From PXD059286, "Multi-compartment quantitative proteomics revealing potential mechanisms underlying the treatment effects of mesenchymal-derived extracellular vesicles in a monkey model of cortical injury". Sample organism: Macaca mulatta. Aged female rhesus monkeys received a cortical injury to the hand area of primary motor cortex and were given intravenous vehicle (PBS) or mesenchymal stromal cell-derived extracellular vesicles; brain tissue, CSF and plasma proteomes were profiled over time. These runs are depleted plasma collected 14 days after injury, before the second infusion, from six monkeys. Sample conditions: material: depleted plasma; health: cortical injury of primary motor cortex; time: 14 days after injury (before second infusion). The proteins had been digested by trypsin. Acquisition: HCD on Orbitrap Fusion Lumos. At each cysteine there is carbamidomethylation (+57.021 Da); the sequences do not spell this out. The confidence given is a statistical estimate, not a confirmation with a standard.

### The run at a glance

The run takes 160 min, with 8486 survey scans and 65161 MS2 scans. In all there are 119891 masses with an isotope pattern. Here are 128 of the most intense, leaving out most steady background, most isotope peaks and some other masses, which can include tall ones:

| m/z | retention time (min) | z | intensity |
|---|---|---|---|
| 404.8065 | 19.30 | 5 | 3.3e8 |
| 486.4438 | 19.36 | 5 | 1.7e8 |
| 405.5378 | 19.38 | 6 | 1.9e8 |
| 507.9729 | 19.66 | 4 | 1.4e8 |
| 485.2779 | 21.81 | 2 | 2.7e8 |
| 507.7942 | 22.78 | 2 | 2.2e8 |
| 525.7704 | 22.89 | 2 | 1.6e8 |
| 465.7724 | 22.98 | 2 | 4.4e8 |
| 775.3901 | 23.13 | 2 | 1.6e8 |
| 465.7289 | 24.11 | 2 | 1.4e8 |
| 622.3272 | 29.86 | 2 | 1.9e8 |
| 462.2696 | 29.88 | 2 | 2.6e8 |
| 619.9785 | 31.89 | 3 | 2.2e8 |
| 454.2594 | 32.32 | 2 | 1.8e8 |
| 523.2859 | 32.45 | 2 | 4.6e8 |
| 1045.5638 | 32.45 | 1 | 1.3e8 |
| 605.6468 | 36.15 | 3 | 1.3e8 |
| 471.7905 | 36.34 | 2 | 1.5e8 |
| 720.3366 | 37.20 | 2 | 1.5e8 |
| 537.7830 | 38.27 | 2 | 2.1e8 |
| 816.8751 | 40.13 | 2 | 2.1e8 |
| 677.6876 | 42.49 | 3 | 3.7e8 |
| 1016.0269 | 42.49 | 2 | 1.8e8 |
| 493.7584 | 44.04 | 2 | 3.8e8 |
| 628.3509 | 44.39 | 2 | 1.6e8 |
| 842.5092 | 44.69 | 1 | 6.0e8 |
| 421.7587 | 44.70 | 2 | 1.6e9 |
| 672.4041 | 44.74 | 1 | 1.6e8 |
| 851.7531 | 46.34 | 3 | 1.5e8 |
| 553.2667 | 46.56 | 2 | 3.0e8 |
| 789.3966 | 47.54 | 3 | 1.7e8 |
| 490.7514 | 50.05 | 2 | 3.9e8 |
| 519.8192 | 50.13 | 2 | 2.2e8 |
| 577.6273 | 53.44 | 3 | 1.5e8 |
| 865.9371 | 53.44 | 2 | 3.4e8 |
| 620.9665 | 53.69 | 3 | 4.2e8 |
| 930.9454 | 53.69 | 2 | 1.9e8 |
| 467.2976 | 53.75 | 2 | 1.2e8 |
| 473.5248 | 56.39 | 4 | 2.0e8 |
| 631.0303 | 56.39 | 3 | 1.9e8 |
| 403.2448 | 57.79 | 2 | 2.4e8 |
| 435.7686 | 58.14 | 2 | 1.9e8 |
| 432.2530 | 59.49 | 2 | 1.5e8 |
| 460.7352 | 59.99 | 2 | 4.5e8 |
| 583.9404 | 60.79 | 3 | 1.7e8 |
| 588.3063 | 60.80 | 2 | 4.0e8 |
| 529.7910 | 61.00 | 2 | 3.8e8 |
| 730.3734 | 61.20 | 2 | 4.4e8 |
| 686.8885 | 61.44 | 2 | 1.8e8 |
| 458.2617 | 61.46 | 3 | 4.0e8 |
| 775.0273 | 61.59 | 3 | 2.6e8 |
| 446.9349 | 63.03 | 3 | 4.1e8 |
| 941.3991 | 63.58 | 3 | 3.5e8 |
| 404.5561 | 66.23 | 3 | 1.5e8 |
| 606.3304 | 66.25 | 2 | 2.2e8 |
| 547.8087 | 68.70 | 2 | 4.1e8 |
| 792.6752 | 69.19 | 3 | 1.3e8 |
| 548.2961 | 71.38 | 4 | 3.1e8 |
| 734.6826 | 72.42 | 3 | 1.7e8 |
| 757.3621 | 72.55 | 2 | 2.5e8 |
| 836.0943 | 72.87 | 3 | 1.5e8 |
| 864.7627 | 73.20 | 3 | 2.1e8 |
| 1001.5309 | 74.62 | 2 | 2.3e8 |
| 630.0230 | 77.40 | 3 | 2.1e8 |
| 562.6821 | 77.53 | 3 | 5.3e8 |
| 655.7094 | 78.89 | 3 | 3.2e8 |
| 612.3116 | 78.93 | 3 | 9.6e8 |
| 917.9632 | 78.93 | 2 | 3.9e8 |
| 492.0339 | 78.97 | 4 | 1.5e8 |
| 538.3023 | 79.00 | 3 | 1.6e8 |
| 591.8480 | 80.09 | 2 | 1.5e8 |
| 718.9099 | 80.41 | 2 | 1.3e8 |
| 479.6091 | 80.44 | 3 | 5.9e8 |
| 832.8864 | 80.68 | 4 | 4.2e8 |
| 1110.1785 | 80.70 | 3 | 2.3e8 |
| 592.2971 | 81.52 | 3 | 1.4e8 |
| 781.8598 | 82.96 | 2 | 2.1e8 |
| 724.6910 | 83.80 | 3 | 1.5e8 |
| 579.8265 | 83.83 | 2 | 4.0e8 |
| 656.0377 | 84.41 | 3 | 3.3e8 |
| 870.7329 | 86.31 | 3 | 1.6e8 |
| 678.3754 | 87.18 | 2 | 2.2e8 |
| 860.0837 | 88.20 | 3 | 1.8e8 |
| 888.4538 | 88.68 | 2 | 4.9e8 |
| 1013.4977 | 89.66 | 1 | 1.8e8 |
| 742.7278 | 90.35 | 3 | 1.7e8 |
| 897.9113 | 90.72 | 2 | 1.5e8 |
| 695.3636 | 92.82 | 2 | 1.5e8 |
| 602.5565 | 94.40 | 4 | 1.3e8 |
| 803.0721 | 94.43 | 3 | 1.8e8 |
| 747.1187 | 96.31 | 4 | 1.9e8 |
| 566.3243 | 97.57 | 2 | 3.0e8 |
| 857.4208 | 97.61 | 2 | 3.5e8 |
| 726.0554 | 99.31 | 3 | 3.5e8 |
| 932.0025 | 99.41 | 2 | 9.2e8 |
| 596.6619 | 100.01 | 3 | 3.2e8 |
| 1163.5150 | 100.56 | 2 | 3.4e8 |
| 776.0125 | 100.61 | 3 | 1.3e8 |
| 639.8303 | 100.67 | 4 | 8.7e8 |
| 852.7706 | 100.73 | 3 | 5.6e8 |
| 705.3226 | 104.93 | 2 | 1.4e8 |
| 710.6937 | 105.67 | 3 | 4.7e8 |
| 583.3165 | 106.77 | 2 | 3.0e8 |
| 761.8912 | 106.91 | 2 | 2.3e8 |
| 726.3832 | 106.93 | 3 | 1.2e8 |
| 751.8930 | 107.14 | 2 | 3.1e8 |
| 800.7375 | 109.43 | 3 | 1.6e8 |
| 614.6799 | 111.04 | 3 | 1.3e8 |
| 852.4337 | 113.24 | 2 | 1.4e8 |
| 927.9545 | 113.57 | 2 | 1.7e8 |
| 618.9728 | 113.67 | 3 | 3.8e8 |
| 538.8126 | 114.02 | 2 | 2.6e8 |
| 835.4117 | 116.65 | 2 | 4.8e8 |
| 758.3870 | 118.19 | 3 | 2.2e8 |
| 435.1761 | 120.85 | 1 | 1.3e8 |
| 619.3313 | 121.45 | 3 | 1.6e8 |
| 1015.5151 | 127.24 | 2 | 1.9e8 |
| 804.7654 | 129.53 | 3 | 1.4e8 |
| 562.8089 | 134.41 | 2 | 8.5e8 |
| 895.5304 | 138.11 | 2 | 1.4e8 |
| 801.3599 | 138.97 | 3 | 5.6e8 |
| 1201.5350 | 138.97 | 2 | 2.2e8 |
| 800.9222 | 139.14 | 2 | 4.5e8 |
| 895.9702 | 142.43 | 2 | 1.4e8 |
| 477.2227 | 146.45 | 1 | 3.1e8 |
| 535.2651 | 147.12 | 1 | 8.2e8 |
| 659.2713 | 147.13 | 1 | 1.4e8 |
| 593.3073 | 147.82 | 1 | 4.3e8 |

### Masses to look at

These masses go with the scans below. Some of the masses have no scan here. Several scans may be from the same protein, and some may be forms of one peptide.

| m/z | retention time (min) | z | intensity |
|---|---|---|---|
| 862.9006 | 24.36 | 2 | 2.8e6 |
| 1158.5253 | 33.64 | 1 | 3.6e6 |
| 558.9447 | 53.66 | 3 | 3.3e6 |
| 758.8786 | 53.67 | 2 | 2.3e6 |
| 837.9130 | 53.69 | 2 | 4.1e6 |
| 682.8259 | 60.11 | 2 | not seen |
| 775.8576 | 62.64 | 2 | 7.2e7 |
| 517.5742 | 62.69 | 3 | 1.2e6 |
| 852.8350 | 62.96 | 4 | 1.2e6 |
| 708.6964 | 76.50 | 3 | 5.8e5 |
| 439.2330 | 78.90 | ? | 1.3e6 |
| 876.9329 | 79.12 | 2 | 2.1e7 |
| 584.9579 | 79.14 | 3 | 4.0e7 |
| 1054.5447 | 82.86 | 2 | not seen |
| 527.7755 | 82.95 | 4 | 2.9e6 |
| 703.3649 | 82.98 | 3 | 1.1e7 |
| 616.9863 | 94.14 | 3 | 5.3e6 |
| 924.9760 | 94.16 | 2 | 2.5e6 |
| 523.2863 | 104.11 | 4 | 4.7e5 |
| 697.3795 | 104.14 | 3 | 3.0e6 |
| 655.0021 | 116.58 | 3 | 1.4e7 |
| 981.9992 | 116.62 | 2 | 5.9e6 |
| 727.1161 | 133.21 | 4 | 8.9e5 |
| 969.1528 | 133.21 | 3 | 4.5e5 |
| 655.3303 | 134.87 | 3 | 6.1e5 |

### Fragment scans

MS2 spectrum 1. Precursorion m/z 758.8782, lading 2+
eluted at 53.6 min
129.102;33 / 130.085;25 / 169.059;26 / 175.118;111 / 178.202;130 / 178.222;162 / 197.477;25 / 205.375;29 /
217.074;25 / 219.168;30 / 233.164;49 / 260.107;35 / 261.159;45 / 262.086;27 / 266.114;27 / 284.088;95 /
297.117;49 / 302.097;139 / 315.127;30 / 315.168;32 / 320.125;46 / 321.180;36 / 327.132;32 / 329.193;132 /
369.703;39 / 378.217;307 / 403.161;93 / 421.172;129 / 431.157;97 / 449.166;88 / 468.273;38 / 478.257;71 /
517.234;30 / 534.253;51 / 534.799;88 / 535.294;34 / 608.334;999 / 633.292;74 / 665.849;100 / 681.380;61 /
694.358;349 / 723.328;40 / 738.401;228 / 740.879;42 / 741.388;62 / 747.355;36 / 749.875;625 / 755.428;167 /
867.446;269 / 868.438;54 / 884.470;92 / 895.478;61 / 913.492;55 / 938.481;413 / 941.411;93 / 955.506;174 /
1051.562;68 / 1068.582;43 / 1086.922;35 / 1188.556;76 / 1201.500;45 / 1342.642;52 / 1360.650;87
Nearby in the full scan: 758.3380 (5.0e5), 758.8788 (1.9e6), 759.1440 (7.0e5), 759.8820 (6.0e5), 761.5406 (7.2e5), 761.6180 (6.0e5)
Annotation: 175.118 y1, 329.193 y3, 755.428 y8, 378.217 y8++, 884.470 y9, 955.506 y10, 478.257 y10++, 1068.582 y11, 534.799 y11++, 608.334 y12++, 665.849 y13++, 694.358 y14++, 302.097 b3, 449.166 b4, 633.292 b6, 1188.556 b12, 1342.642 b14, 468.273 y4-NH3, 681.380 y7-NH3, 738.401 y8-NH3, 369.703 y8-NH3++, 867.446 y9-NH3, 938.481 y10-NH3, 1051.562 y11-NH3, 169.059 b2-H2O, 284.088 b3-H2O, 431.157 b4-H2O, 421.172 a4, 749.875 precursor-H2O++, 233.164 internal FL-CO, 261.159 internal FL, 315.127 internal AEGG, 320.125 internal GDF
Top candidate: EGDFLAEGGGVRGPR [very strong, 99%]

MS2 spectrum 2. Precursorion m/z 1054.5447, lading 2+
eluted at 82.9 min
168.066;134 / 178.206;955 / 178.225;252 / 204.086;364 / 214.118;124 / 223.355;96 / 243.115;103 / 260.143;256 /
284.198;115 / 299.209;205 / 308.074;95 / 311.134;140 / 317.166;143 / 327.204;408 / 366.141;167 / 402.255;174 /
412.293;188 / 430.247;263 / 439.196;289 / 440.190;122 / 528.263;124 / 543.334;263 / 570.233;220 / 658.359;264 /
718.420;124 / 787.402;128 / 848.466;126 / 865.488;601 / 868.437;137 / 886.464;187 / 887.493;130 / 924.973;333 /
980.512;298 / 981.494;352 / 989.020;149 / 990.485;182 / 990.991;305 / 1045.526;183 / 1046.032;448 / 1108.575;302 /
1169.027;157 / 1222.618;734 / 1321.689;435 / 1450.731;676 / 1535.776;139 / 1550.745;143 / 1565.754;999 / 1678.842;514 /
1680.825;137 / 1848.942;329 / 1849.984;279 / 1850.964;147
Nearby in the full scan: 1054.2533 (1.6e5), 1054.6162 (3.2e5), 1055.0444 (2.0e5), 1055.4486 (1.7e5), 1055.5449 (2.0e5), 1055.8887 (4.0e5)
Annotation: 718.420 y6, 865.488 y7, 980.512 y8, 1108.575 y9, 1222.618 y10, 1321.689 y11, 1450.731 y12, 1565.754 y13, 1678.842 y14, 1848.942 y16, 924.973 y16++, 989.020 y17++, 260.143 b2, 317.166 b3, 430.247 b4, 543.334 b5, 658.359 b6, 787.402 b7, 886.464 b8, 981.494 b17++, 848.466 y7-NH3, 243.115 b2-NH3, 402.255 a4, 1045.526 precursor-H2O++, 1046.032 precursor-NH3++, 214.118 internal VN, 284.198 internal GLI, 299.209 internal KGL, 412.293 internal KGLI
Top candidate: MKGLIDEVNQDFTSRINK [very strong, 99%]

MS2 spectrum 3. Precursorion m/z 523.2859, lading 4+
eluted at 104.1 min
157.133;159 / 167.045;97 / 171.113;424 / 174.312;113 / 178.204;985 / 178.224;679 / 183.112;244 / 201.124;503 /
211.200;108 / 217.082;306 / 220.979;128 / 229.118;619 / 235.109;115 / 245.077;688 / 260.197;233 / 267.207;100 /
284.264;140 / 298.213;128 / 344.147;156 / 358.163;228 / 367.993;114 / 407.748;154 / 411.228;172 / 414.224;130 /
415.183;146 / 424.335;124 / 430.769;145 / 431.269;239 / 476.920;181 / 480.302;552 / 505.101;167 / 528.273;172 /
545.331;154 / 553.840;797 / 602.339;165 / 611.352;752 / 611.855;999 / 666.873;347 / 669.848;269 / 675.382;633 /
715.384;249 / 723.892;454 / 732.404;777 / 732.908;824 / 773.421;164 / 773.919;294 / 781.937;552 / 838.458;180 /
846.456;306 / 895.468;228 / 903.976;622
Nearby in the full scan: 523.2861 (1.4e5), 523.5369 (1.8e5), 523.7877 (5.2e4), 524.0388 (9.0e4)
Annotation: 260.197 y2, 480.302 y8++, 553.840 y9++, 611.352 y10++, 675.382 y11++, 732.404 y12++, 781.937 y13++, 846.456 y14++, 903.976 y15++, 171.113 b2, 528.273 b5, 545.331 y9-NH3++, 666.873 y11-NH3++, 723.892 y12-NH3++, 773.421 y13-NH3++, 895.468 y15-NH3++, 201.124 internal ID-CO, 217.082 internal DE-CO, 229.118 internal ID, 245.077 internal DE, 344.147 internal DEV, 358.163 internal IDE, 611.855 y10++ isotope, 732.908 y12++ isotope, 773.919 y13-NH3++ isotope
Top candidate: GLIDEVNQDFTSRINKLK [very strong, 99%]

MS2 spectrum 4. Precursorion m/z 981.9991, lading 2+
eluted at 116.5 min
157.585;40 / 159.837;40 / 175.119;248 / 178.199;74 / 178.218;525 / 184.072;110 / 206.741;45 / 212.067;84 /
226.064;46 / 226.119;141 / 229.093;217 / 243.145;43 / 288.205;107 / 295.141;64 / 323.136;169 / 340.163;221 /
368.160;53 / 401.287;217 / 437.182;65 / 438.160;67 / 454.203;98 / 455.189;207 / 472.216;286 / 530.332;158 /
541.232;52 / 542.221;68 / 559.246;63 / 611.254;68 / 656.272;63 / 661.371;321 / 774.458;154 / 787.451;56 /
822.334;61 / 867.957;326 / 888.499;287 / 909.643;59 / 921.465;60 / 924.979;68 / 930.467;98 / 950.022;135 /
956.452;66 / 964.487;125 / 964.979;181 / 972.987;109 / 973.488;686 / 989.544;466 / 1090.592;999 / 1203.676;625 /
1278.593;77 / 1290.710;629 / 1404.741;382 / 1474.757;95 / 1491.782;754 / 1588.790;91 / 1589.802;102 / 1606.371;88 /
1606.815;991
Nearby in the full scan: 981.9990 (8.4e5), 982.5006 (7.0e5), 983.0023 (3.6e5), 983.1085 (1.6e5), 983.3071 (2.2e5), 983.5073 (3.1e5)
Annotation: 175.119 y1, 288.205 y2, 401.287 y3, 530.332 y4, 661.371 y5, 774.458 y6, 888.499 y7, 989.544 y8, 1090.592 y9, 1203.676 y10, 1290.710 y11, 1404.741 y12, 1491.782 y13, 1606.815 y14, 867.957 y15++, 924.979 y16++, 229.093 b2, 472.216 b4, 559.246 b5, 1474.757 y13-NH3, 1588.790 y14-H2O, 212.067 b2-NH3, 340.163 b3-NH3, 454.203 b4-H2O, 455.189 b4-NH3, 541.232 b5-H2O, 542.221 b5-NH3, 956.452 b9-H2O, 972.987 precursor-H2O++, 973.488 precursor-NH3++, 243.145 internal NK, 1589.802 y14-H2O isotope
Top candidate: NNKDSNSLTTNIMEILR [very strong, 99%]

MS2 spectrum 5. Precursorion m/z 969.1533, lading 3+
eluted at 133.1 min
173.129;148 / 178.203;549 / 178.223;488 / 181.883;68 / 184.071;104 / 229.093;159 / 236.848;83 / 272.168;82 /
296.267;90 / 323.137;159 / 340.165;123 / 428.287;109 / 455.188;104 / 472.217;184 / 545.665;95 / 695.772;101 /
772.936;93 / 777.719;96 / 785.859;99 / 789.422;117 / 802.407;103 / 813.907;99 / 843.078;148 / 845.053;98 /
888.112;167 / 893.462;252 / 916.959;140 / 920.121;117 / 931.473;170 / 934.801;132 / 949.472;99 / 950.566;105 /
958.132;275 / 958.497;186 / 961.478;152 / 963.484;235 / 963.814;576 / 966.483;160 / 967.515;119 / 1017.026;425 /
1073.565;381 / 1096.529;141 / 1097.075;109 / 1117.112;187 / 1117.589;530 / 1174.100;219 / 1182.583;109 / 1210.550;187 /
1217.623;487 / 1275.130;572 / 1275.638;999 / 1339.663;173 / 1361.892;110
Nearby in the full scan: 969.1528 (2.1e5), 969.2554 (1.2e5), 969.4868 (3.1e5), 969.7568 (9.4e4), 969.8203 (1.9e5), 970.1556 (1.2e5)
Compared with scan 4, the neutral mass is about 942.45 Da heavier. The peaks in common include that scan's b2 and b4. Shifted by that mass: scan 4's y1 to 1117.589 (y10 here).
Annotation: 789.422 y7, 961.478 y9, 1117.589 y10, 802.407 y14++, 966.483 y17++, 1017.026 y18++, 1073.565 y19++, 1174.100 y21++, 1217.623 y22++, 1275.130 y23++, 229.093 b2, 472.217 b4, 340.165 b3-NH3, 455.188 b4-NH3, 963.484 precursor-NH3+++, 963.814 precursor-NH3+++ isotope, 1275.638 y23++ isotope
Top candidate: NNKDSNSLTTNIMEILRGDIVSSNNR [strong, 90%]

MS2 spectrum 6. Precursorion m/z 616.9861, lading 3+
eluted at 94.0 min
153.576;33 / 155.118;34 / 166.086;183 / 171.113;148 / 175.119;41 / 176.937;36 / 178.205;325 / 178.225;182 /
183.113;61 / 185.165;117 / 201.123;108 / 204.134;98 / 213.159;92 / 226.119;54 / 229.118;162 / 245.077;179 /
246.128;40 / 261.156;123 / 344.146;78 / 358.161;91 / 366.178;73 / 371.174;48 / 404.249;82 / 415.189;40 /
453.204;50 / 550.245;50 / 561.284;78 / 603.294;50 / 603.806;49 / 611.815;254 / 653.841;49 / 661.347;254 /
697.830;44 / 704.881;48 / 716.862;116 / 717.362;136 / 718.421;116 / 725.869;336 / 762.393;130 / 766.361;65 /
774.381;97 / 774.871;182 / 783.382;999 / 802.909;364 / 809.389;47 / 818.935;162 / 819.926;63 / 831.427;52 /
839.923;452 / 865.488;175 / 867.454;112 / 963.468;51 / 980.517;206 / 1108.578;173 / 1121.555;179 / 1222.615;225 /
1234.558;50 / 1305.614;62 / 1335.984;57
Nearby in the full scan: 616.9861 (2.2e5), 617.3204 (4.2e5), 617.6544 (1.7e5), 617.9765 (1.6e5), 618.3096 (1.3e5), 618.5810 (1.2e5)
Relative to scan 3, the neutral mass is about 241.18 Da lighter. Recurring here: that scan's b2. Shifted by that mass, divided by the ion's charge: scan 3's y12++ to 611.815 (y10++ here), y13++ to 661.347 (y11++ here), y14++ to 725.869 (y12++ here), y15++ to 783.382 (y13++ here).
Annotation: 261.156 y2, 718.421 y6, 865.488 y7, 980.517 y8, 1108.578 y9, 1222.615 y10, 611.815 y10++, 661.347 y11++, 725.869 y12++, 783.382 y13++, 839.923 y14++, 171.113 b2, 603.294 y10-NH3++, 716.862 y12-H2O++, 717.362 y12-NH3++, 774.381 y13-H2O++, 774.871 y13-NH3++, 201.123 internal ID-CO, 229.118 internal ID, 245.077 internal DE, 344.146 internal DEV, 358.161 internal IDE
Top candidate: GLIDEVNQDFTSRINK [very strong, 99%]

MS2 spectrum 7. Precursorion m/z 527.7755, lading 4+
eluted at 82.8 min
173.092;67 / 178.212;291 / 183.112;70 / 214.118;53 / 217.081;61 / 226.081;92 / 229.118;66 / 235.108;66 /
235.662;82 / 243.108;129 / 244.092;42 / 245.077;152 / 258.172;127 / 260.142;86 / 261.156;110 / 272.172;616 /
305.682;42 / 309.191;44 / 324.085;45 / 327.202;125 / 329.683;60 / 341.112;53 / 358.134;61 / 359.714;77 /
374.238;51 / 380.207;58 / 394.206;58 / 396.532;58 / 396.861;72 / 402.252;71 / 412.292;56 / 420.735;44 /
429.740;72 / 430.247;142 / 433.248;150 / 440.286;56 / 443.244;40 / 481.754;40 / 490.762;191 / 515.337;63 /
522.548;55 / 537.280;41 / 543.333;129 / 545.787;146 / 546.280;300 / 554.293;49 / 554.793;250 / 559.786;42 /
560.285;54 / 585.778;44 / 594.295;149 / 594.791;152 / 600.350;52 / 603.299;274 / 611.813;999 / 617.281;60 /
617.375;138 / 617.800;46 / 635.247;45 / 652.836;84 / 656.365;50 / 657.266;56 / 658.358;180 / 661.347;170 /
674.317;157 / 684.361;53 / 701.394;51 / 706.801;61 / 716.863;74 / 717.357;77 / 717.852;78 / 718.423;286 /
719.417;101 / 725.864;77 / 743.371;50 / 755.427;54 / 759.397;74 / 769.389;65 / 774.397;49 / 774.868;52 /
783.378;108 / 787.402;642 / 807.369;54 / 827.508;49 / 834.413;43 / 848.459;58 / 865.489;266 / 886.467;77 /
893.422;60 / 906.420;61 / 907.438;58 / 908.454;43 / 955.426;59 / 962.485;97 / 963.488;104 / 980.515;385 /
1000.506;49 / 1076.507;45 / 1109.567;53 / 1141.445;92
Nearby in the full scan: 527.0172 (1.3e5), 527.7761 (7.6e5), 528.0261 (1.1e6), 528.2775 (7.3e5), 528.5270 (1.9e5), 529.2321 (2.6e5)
Same neutral mass as scan 2, at another charge and at about the same time. The peaks in common include that scan's b4, b5, b6, b7, b8, y6, y7 and y8.
Annotation: 261.156 y2, 374.238 y3, 617.375 y5, 309.191 y5++, 718.423 y6, 359.714 y6++, 865.489 y7, 433.248 y7++, 980.515 y8, 490.762 y8++, 554.793 y9++, 611.813 y10++, 661.347 y11++, 725.864 y12++, 783.378 y13++, 560.285 y14+++, 260.142 b2, 430.247 b4, 543.333 b5, 272.172 b5++, 658.358 b6, 329.683 b6++, 787.402 b7, 394.206 b7++, 886.467 b8, 1000.506 b9, 600.350 y5-NH3, 701.394 y6-NH3, 848.459 y7-NH3, 963.488 y8-NH3, 481.754 y8-H2O++, 545.787 y9-H2O++, 546.280 y9-NH3++, 603.299 y10-NH3++, 652.836 y11-NH3++, 716.863 y12-H2O++, 717.357 y12-NH3++, 774.868 y13-NH3++, 769.389 b7-H2O, 402.252 a4, 515.337 a5, 214.118 internal VN, 217.081 internal DE-CO, 229.118 internal ID, 243.108 internal NQ, 244.092 internal QD, 245.077 internal DE, 358.134 internal NQD, 412.292 internal KGLI, 717.852 y12-NH3++ isotope
Top candidate: MKGLIDEVNQDFTSRINK [very strong, 99%]

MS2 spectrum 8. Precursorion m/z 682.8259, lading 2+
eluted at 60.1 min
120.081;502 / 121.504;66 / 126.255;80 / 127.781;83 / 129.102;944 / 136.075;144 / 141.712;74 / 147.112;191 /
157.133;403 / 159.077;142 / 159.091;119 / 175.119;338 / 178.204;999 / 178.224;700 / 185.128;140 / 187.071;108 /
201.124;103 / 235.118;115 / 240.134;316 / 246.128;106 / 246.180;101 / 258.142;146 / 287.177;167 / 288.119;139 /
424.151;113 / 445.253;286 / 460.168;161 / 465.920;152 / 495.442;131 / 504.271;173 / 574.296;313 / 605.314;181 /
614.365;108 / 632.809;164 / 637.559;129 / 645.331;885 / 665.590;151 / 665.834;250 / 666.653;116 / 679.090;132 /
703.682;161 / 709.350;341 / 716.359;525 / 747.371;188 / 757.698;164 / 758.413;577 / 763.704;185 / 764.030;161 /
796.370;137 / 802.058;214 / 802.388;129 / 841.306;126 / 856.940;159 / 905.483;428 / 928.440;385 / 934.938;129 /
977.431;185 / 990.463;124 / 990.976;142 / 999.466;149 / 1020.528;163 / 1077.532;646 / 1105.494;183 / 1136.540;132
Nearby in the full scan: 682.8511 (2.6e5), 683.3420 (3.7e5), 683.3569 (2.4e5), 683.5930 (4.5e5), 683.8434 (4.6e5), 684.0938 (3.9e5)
Annotation: 175.119 y1, 445.253 y5, 574.296 y6, 645.331 y7, 758.413 y8, 905.483 y9, 1077.532 y11, 159.077 b2, 288.119 b3, 460.168 b5, 977.431 b10, 120.081 imm. F
Top candidate: TGEGDFLAEGGGVR [very strong, 99%]

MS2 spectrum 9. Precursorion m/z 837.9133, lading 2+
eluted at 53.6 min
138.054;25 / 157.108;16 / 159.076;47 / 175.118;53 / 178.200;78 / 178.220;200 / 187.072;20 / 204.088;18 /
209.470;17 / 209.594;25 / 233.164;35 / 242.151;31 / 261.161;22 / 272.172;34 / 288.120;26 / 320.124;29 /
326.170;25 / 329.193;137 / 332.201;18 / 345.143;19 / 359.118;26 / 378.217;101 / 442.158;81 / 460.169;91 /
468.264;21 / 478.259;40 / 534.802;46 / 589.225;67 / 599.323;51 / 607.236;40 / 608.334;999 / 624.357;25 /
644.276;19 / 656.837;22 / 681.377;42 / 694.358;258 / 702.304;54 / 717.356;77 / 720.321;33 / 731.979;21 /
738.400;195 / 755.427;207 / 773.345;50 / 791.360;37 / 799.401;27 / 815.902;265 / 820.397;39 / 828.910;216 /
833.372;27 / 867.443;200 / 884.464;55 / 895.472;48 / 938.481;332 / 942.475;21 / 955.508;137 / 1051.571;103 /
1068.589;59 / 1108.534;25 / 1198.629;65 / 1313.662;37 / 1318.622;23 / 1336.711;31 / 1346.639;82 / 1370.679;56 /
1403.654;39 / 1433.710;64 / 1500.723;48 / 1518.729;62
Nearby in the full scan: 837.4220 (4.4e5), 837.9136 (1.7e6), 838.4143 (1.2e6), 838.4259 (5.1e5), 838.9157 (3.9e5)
Against scan 1, the neutral mass is about 158.07 Da heavier. The two peak together, so the shorter may have broken off the longer in the ion source. Shared peaks include scan 1's y8++, y9, y10, y10++, y11, y11++, y12++ and y14++. Moved by the same mass: that scan's b3 to 460.169 (b5 here), b4 to 607.236 (b6 here), b6 to 791.360 (b8 here), b12 to 1346.639 (b14 here), b14 to 1500.723 (b16 here).
Annotation: 175.118 y1, 272.172 y2, 329.193 y3, 755.427 y8, 378.217 y8++, 884.464 y9, 955.508 y10, 478.259 y10++, 1068.589 y11, 534.802 y11++, 608.334 y12++, 694.358 y14++, 159.076 b2, 288.120 b3, 345.143 b4, 460.169 b5, 607.236 b6, 720.321 b7, 791.360 b8, 1346.639 b14, 1403.654 b15, 1500.723 b16, 157.108 y1-H2O, 468.264 y4-NH3, 624.357 y6-NH3, 681.377 y7-NH3, 738.400 y8-NH3, 867.443 y9-NH3, 938.481 y10-NH3, 1051.571 y11-NH3, 1198.629 y12-NH3, 599.323 y12-H2O++, 1313.662 y13-NH3, 656.837 y13-H2O++, 1370.679 y14-NH3, 442.158 b5-H2O, 589.225 b6-H2O, 702.304 b7-H2O, 773.345 b8-H2O, 828.910 precursor-H2O++, 187.072 internal GE, 233.164 internal FL-CO, 261.161 internal FL, 320.124 internal GDF, 359.118 internal GEGD
Top candidate: TGEGDFLAEGGGVRGPR [very strong, 99%]

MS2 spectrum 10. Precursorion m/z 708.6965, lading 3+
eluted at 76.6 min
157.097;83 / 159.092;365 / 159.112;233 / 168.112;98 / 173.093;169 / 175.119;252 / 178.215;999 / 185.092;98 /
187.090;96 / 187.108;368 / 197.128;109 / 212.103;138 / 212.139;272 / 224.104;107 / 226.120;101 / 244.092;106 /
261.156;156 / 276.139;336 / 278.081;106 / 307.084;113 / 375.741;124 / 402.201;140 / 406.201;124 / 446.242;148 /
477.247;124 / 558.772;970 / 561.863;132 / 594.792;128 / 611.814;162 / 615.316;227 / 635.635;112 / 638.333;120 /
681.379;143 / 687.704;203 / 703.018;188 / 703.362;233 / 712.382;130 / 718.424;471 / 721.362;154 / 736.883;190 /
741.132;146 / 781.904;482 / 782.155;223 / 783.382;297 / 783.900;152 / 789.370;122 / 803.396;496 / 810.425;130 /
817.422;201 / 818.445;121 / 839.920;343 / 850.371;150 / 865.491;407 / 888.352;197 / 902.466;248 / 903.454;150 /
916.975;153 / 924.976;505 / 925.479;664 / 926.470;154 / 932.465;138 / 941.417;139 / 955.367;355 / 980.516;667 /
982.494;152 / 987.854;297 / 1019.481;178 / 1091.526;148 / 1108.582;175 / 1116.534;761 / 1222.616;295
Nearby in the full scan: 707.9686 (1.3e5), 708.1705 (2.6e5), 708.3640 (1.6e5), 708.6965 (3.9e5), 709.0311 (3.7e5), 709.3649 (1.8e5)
Against scan 2, the neutral mass is about 15.99 Da heavier. Shared peaks include that scan's y6, y7, y8, y9, y10 and y16++. Moved by the same mass: that scan's b2 to 276.139, b4 to 446.242, b7 to 803.396, b8 to 902.466.
Annotation: 261.156 y2, 718.424 y6, 865.491 y7, 980.516 y8, 1108.582 y9, 1222.616 y10, 611.814 y10++, 783.382 y13++, 839.920 y14++, 924.976 y16++, 276.139 b2, 446.242 b4, 803.396 b7, 402.201 b7++, 902.466 b8, 932.465 b16++, 212.139 b2-CH4SO, 789.370 b14-NH3++, 703.018 precursor-NH3+++, 925.479 y16++ isotope
Top candidate: M(+15.99)KGLIDEVNQDFTSRINK [very strong, 99%]

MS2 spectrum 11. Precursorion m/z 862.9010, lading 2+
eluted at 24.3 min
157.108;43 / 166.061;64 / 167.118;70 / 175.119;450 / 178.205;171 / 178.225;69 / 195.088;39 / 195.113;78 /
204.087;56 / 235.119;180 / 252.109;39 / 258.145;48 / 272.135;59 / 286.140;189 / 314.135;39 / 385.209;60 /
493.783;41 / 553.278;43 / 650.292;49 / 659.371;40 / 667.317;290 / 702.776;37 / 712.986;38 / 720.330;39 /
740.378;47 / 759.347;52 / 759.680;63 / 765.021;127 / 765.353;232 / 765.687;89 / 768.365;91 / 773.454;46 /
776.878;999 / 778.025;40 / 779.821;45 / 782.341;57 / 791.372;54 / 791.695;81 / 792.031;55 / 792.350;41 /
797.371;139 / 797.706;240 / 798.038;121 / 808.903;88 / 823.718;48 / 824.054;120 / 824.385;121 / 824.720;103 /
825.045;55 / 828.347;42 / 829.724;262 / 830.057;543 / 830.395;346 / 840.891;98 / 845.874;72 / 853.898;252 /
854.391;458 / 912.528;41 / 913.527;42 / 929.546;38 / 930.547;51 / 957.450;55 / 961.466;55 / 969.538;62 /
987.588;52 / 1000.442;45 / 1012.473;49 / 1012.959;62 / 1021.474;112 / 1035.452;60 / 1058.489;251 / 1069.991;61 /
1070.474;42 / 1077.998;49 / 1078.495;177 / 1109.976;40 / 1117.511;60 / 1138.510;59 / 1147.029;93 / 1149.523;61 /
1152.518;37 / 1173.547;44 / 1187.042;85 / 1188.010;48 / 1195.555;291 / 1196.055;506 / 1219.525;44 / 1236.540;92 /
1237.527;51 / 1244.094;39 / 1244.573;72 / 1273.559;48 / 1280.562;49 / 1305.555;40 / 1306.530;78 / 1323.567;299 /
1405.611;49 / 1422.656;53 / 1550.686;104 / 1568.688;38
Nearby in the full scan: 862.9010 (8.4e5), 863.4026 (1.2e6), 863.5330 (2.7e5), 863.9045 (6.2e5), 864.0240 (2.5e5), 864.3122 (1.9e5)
Annotation: 175.119 y1, 553.278 y4, 667.317 y5, 782.341 y6, 720.330 y12++, 776.878 y13++, 286.140 b3, 385.209 b4, 1058.489 b10, 1550.686 b14, 157.108 y1-H2O, 272.135 y2-NH3, 650.292 y5-NH3, 1236.540 y10-NH3, 1323.567 y11-NH3, 768.365 y13-NH3++, 258.145 a3, 853.898 precursor-H2O++, 854.391 precursor-NH3++
Top candidate: GDIVSSNNRDNTYNR [very strong, 99%]

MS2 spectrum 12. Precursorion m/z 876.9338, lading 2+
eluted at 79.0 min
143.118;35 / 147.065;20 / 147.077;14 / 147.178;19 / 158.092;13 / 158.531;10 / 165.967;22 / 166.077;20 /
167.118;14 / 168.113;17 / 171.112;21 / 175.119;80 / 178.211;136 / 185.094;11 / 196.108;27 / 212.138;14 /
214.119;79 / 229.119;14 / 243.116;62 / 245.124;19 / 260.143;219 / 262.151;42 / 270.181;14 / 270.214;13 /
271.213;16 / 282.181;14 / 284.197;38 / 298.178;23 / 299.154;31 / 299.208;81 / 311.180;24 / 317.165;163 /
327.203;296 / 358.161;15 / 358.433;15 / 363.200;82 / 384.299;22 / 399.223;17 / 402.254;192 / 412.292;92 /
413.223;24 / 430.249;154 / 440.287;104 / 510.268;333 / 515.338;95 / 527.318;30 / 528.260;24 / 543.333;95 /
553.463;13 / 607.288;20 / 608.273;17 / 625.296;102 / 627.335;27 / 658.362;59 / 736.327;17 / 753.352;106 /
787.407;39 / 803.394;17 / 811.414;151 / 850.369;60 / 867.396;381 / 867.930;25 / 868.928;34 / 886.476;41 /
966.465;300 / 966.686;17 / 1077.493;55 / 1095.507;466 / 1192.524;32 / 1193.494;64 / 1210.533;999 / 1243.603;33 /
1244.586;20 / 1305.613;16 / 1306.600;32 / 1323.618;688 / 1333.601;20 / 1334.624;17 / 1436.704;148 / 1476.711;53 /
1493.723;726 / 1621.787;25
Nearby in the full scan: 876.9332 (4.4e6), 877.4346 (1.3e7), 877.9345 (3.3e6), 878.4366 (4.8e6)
Relative to scan 7, the neutral mass is about 355.22 Da lighter. Shared peaks include that scan's b2, b4, b5, b6, b7 and b8. Shifted by that mass: that scan's y5 to 262.151 (y2 here), y6 to 363.200 (y3 here), y7 to 510.268 (y4 here), y8 to 625.296 (y5 here).
Annotation: 175.119 y1, 262.151 y2, 363.200 y3, 510.268 y4, 625.296 y5, 753.352 y6, 867.396 y7, 966.465 y8, 1095.507 y9, 1210.533 y10, 1323.618 y11, 1436.704 y12, 1493.723 y13, 811.414 y14++, 260.143 b2, 317.165 b3, 430.249 b4, 543.333 b5, 658.362 b6, 787.407 b7, 886.476 b8, 1243.603 b11, 158.092 y1-NH3, 245.124 y2-NH3, 607.288 y5-H2O, 608.273 y5-NH3, 736.327 y6-NH3, 850.369 y7-NH3, 1077.493 y9-H2O, 1192.524 y10-H2O, 1305.613 y11-H2O, 1306.600 y11-NH3, 1476.711 y13-NH3, 243.116 b2-NH3, 299.154 b3-H2O, 413.223 b4-NH3, 402.254 a4, 515.338 a5, 867.930 precursor-H2O++, 143.118 internal GL-CO, 171.112 internal GL, 214.119 internal VN, 229.119 internal ID, 284.197 internal GLI, 299.208 internal KGL, 358.161 internal IDE, 399.223 internal GLID, 412.292 internal KGLI
Top candidate: MKGLIDEVNQDFTSR [very strong, 99%]

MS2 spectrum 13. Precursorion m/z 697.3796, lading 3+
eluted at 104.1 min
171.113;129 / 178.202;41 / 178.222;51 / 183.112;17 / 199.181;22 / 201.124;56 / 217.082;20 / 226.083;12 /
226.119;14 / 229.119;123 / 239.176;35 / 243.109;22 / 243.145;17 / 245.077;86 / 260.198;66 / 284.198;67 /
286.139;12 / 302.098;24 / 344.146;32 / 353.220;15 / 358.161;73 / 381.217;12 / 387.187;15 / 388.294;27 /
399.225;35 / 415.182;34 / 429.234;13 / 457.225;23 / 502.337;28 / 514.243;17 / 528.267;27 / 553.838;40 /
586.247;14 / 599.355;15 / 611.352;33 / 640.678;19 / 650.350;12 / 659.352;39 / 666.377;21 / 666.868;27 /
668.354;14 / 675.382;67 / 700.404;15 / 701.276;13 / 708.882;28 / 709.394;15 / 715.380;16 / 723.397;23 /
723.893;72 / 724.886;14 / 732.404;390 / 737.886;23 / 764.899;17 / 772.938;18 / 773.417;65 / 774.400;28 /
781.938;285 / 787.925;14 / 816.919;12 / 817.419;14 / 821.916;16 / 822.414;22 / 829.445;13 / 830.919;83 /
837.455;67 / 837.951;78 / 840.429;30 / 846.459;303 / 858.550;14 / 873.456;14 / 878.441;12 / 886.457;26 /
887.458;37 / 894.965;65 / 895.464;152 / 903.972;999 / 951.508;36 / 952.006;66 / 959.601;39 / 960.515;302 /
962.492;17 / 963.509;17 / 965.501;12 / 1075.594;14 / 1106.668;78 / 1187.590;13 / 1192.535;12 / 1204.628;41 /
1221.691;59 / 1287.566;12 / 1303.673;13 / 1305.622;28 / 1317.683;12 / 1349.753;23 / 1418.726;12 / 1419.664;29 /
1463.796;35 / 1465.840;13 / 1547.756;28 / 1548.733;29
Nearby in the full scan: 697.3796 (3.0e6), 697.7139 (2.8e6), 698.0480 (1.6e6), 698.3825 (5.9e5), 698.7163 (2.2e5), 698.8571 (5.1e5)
Same neutral mass as scan 3, in a different charge state and at about the same time. Shared peaks include that scan's y2, y9++, y10++, y11++, y12++, y13++, y14++ and y15++.
Annotation: 260.198 y2, 388.294 y3, 502.337 y4, 858.550 y7, 959.601 y8, 1106.668 y9, 553.838 y9++, 1221.691 y10, 611.352 y10++, 1349.753 y11, 675.382 y11++, 1463.796 y12, 732.404 y12++, 781.938 y13++, 846.459 y14++, 903.972 y15++, 960.515 y16++, 640.678 y16+++, 171.113 b2, 284.198 b3, 399.225 b4, 528.267 b5, 666.377 y11-H2O++, 666.868 y11-NH3++, 723.397 y12-H2O++, 723.893 y12-NH3++, 772.938 y13-H2O++, 773.417 y13-NH3++, 837.455 y14-H2O++, 837.951 y14-NH3++, 894.965 y15-H2O++, 895.464 y15-NH3++, 951.508 y16-H2O++, 952.006 y16-NH3++, 381.217 b4-H2O, 963.509 b17-H2O++, 201.124 internal ID-CO, 217.082 internal DE-CO, 229.119 internal ID, 243.109 internal NQ, 243.145 internal NK, 245.077 internal DE, 344.146 internal DEV, 358.161 internal IDE
Top candidate: GLIDEVNQDFTSRINKLK [very strong, 99%]

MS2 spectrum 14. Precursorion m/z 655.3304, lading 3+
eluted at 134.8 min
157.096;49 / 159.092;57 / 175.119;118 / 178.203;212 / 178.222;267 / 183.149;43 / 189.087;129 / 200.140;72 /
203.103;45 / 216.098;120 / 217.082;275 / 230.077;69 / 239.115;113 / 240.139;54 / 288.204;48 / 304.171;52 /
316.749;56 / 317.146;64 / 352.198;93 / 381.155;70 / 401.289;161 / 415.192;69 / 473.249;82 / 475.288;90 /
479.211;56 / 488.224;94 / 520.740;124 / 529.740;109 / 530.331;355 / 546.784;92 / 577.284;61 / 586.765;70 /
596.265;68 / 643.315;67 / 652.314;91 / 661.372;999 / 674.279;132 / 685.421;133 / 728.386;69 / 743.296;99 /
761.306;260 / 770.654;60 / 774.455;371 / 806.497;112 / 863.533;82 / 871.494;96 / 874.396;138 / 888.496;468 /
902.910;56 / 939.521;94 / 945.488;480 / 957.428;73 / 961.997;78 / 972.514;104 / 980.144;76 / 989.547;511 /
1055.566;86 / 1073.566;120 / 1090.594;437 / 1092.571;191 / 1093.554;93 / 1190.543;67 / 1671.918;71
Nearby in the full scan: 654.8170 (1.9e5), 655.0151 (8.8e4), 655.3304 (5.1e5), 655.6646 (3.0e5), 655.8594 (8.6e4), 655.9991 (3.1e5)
Compared with scan 4, this peptide measures about 0.99 Da heavier. Recurring here: that scan's y2, y3, y4, y5, y6, y7, y8 and y9. Shifted by that mass: that scan's b2 to 230.077.
Annotation: 175.119 y1, 288.204 y2, 401.289 y3, 530.331 y4, 661.372 y5, 774.455 y6, 888.496 y7, 989.547 y8, 1090.594 y9, 230.077 b2, 674.279 b6, 761.306 b7, 381.155 b7++, 874.396 b8, 488.224 b9++, 1190.543 b11, 652.314 b12++, 972.514 y8-NH3, 1073.566 y9-NH3, 743.296 b7-H2O, 957.428 b9-H2O, 529.740 b10-H2O++, 586.765 b11-H2O++, 643.315 b12-H2O++, 203.103 internal TT, 216.098 internal TN, 317.146 internal TTN
Top candidate: NN(+0.98)KDSNSLTTNIMEILR [weak, 55%]; or N(+0.98)NKDSNSLTTNIMEILR [weak, 40%]
These differ only in where the modification sits.

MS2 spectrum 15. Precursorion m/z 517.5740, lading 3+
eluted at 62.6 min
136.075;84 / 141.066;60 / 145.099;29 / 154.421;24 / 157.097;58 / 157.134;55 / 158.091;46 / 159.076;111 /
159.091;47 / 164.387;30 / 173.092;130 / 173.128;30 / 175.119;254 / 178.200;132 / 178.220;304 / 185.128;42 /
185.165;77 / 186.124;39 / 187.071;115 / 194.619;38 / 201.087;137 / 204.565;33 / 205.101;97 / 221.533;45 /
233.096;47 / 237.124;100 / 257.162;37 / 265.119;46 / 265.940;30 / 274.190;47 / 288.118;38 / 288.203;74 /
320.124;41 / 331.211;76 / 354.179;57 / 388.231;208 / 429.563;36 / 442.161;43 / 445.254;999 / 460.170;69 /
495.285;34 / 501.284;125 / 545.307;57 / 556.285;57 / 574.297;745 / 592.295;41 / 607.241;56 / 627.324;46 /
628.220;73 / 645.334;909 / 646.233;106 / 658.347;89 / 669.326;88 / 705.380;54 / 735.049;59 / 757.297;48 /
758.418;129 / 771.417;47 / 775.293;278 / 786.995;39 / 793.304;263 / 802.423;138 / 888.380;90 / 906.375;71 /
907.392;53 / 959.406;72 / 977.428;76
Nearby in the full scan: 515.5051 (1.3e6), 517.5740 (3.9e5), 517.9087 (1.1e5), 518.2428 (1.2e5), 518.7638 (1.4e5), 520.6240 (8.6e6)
Against scan 8, the neutral mass is about 186.06 Da heavier. The peaks in common include scan 8's y1, y5, y6, y7 and y8. Moved by the same mass: scan 8's b5 to 646.233 (b7 here).
Annotation: 175.119 y1, 274.190 y2, 331.211 y3, 388.231 y4, 194.619 y4++, 445.254 y5, 574.297 y6, 645.334 y7, 758.418 y8, 187.071 b2, 288.118 b3, 646.233 b7, 793.304 b8, 906.375 b9, 977.428 b10, 158.091 y1-NH3, 257.162 y2-NH3, 556.285 y6-H2O, 627.324 y7-H2O, 628.220 b7-H2O, 775.293 b8-H2O, 888.380 b9-H2O, 959.406 b10-H2O, 159.076 a2, 157.097 internal GV, 157.134 internal LA-CO, 173.092 internal AE-CO, 185.128 internal LA, 201.087 internal AE, 320.124 internal GDF
Top candidate: ADTGEGDFLAEGGGVR [very strong, 99%]

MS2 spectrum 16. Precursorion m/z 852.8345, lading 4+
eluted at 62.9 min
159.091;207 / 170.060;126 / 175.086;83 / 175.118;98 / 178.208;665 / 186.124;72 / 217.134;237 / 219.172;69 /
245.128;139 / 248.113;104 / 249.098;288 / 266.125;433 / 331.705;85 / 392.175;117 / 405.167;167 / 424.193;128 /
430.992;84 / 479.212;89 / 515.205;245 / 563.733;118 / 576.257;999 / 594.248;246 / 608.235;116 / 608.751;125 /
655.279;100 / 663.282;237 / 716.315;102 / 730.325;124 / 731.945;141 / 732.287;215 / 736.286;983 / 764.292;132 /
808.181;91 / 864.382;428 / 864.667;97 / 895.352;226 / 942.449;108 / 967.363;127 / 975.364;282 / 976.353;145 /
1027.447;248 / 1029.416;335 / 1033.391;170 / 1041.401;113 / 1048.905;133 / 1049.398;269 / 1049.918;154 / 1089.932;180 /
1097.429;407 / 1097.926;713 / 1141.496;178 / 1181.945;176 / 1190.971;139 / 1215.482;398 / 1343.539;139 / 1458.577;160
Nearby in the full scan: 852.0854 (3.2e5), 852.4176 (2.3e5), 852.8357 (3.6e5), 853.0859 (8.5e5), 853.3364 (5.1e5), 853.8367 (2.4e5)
Annotation: 175.118 y1, 392.175 y3, 479.212 y4, 576.257 y5, 736.286 y6, 864.382 y7, 1027.447 y8, 1141.496 y9, 1343.539 y10, 1458.577 y11, 895.352 y14++, 975.364 y15++, 1048.905 y16++, 1097.429 y17++, 731.945 y17+++, 266.125 b2, 424.193 b4, 1029.416 b9, 515.205 b9++, 1215.482 b10, 608.235 b10++, 1033.391 b17++, 663.282 y10-H2O++, 1181.945 y18-NH3++, 248.113 b2-H2O, 249.098 b2-NH3, 405.167 b7-H2O++, 967.363 b16-NH3++, 217.134 internal PF-CO, 245.128 internal PF, 159.091 imm. W, 1049.398 y16++ isotope, 1097.926 y17++ isotope
Top candidate: HQSACKDSDWPFCSDEDW(+15.99)NYKCPSGCR [strong, 90%]

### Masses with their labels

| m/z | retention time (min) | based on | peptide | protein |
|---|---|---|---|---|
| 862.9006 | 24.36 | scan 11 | GDIVSSNNRDNTYNR | FGA |
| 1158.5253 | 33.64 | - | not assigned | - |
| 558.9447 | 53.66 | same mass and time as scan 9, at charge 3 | TGEGDFLAEGGGVRGPR | FGA |
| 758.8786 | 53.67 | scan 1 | EGDFLAEGGGVRGPR | FGA |
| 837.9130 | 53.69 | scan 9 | TGEGDFLAEGGGVRGPR | FGA |
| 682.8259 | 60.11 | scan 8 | TGEGDFLAEGGGVR | FGA |
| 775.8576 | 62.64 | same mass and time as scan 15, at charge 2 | ADTGEGDFLAEGGGVR | FGA |
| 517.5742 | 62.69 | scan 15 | ADTGEGDFLAEGGGVR | FGA |
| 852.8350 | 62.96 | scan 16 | HQSACKDSDWPFCSDEDW(+15.99)NYKCPSGCR | FGA |
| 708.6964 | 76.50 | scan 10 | M(+15.99)KGLIDEVNQDFTSRINK | FGA |
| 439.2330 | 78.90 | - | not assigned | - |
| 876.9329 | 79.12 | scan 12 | MKGLIDEVNQDFTSR | FGA |
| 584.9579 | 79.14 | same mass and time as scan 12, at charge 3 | MKGLIDEVNQDFTSR | FGA |
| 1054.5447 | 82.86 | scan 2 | MKGLIDEVNQDFTSRINK | FGA |
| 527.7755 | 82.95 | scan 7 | MKGLIDEVNQDFTSRINK | FGA |
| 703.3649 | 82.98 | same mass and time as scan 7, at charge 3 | MKGLIDEVNQDFTSRINK | FGA |
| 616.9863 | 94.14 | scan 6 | GLIDEVNQDFTSRINK | FGA |
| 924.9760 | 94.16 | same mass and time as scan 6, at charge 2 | GLIDEVNQDFTSRINK | FGA |
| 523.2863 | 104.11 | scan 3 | GLIDEVNQDFTSRINKLK | FGA |
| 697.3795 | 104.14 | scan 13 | GLIDEVNQDFTSRINKLK | FGA |
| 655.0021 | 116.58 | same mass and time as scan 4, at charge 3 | NNKDSNSLTTNIMEILR | FGA |
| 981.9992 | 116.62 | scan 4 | NNKDSNSLTTNIMEILR | FGA |
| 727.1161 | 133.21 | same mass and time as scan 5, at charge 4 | NNKDSNSLTTNIMEILRGDIVSSNNR | FGA |
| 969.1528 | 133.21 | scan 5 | NNKDSNSLTTNIMEILRGDIVSSNNR | FGA |
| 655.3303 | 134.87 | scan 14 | NN(+0.98)KDSNSLTTNIMEILR (site uncertain) | FGA |

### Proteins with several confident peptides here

- Scans 1, 2, 3, 4, 5, 6, 7, 8, 9, 10, 11, 12, 13, 14, 15 and 16: 12 peptides of Fibrinogen alpha chain (FGA, F6UZ60). These scans cover residues 47-65, 70-116 and 125-156 of its 928 residues.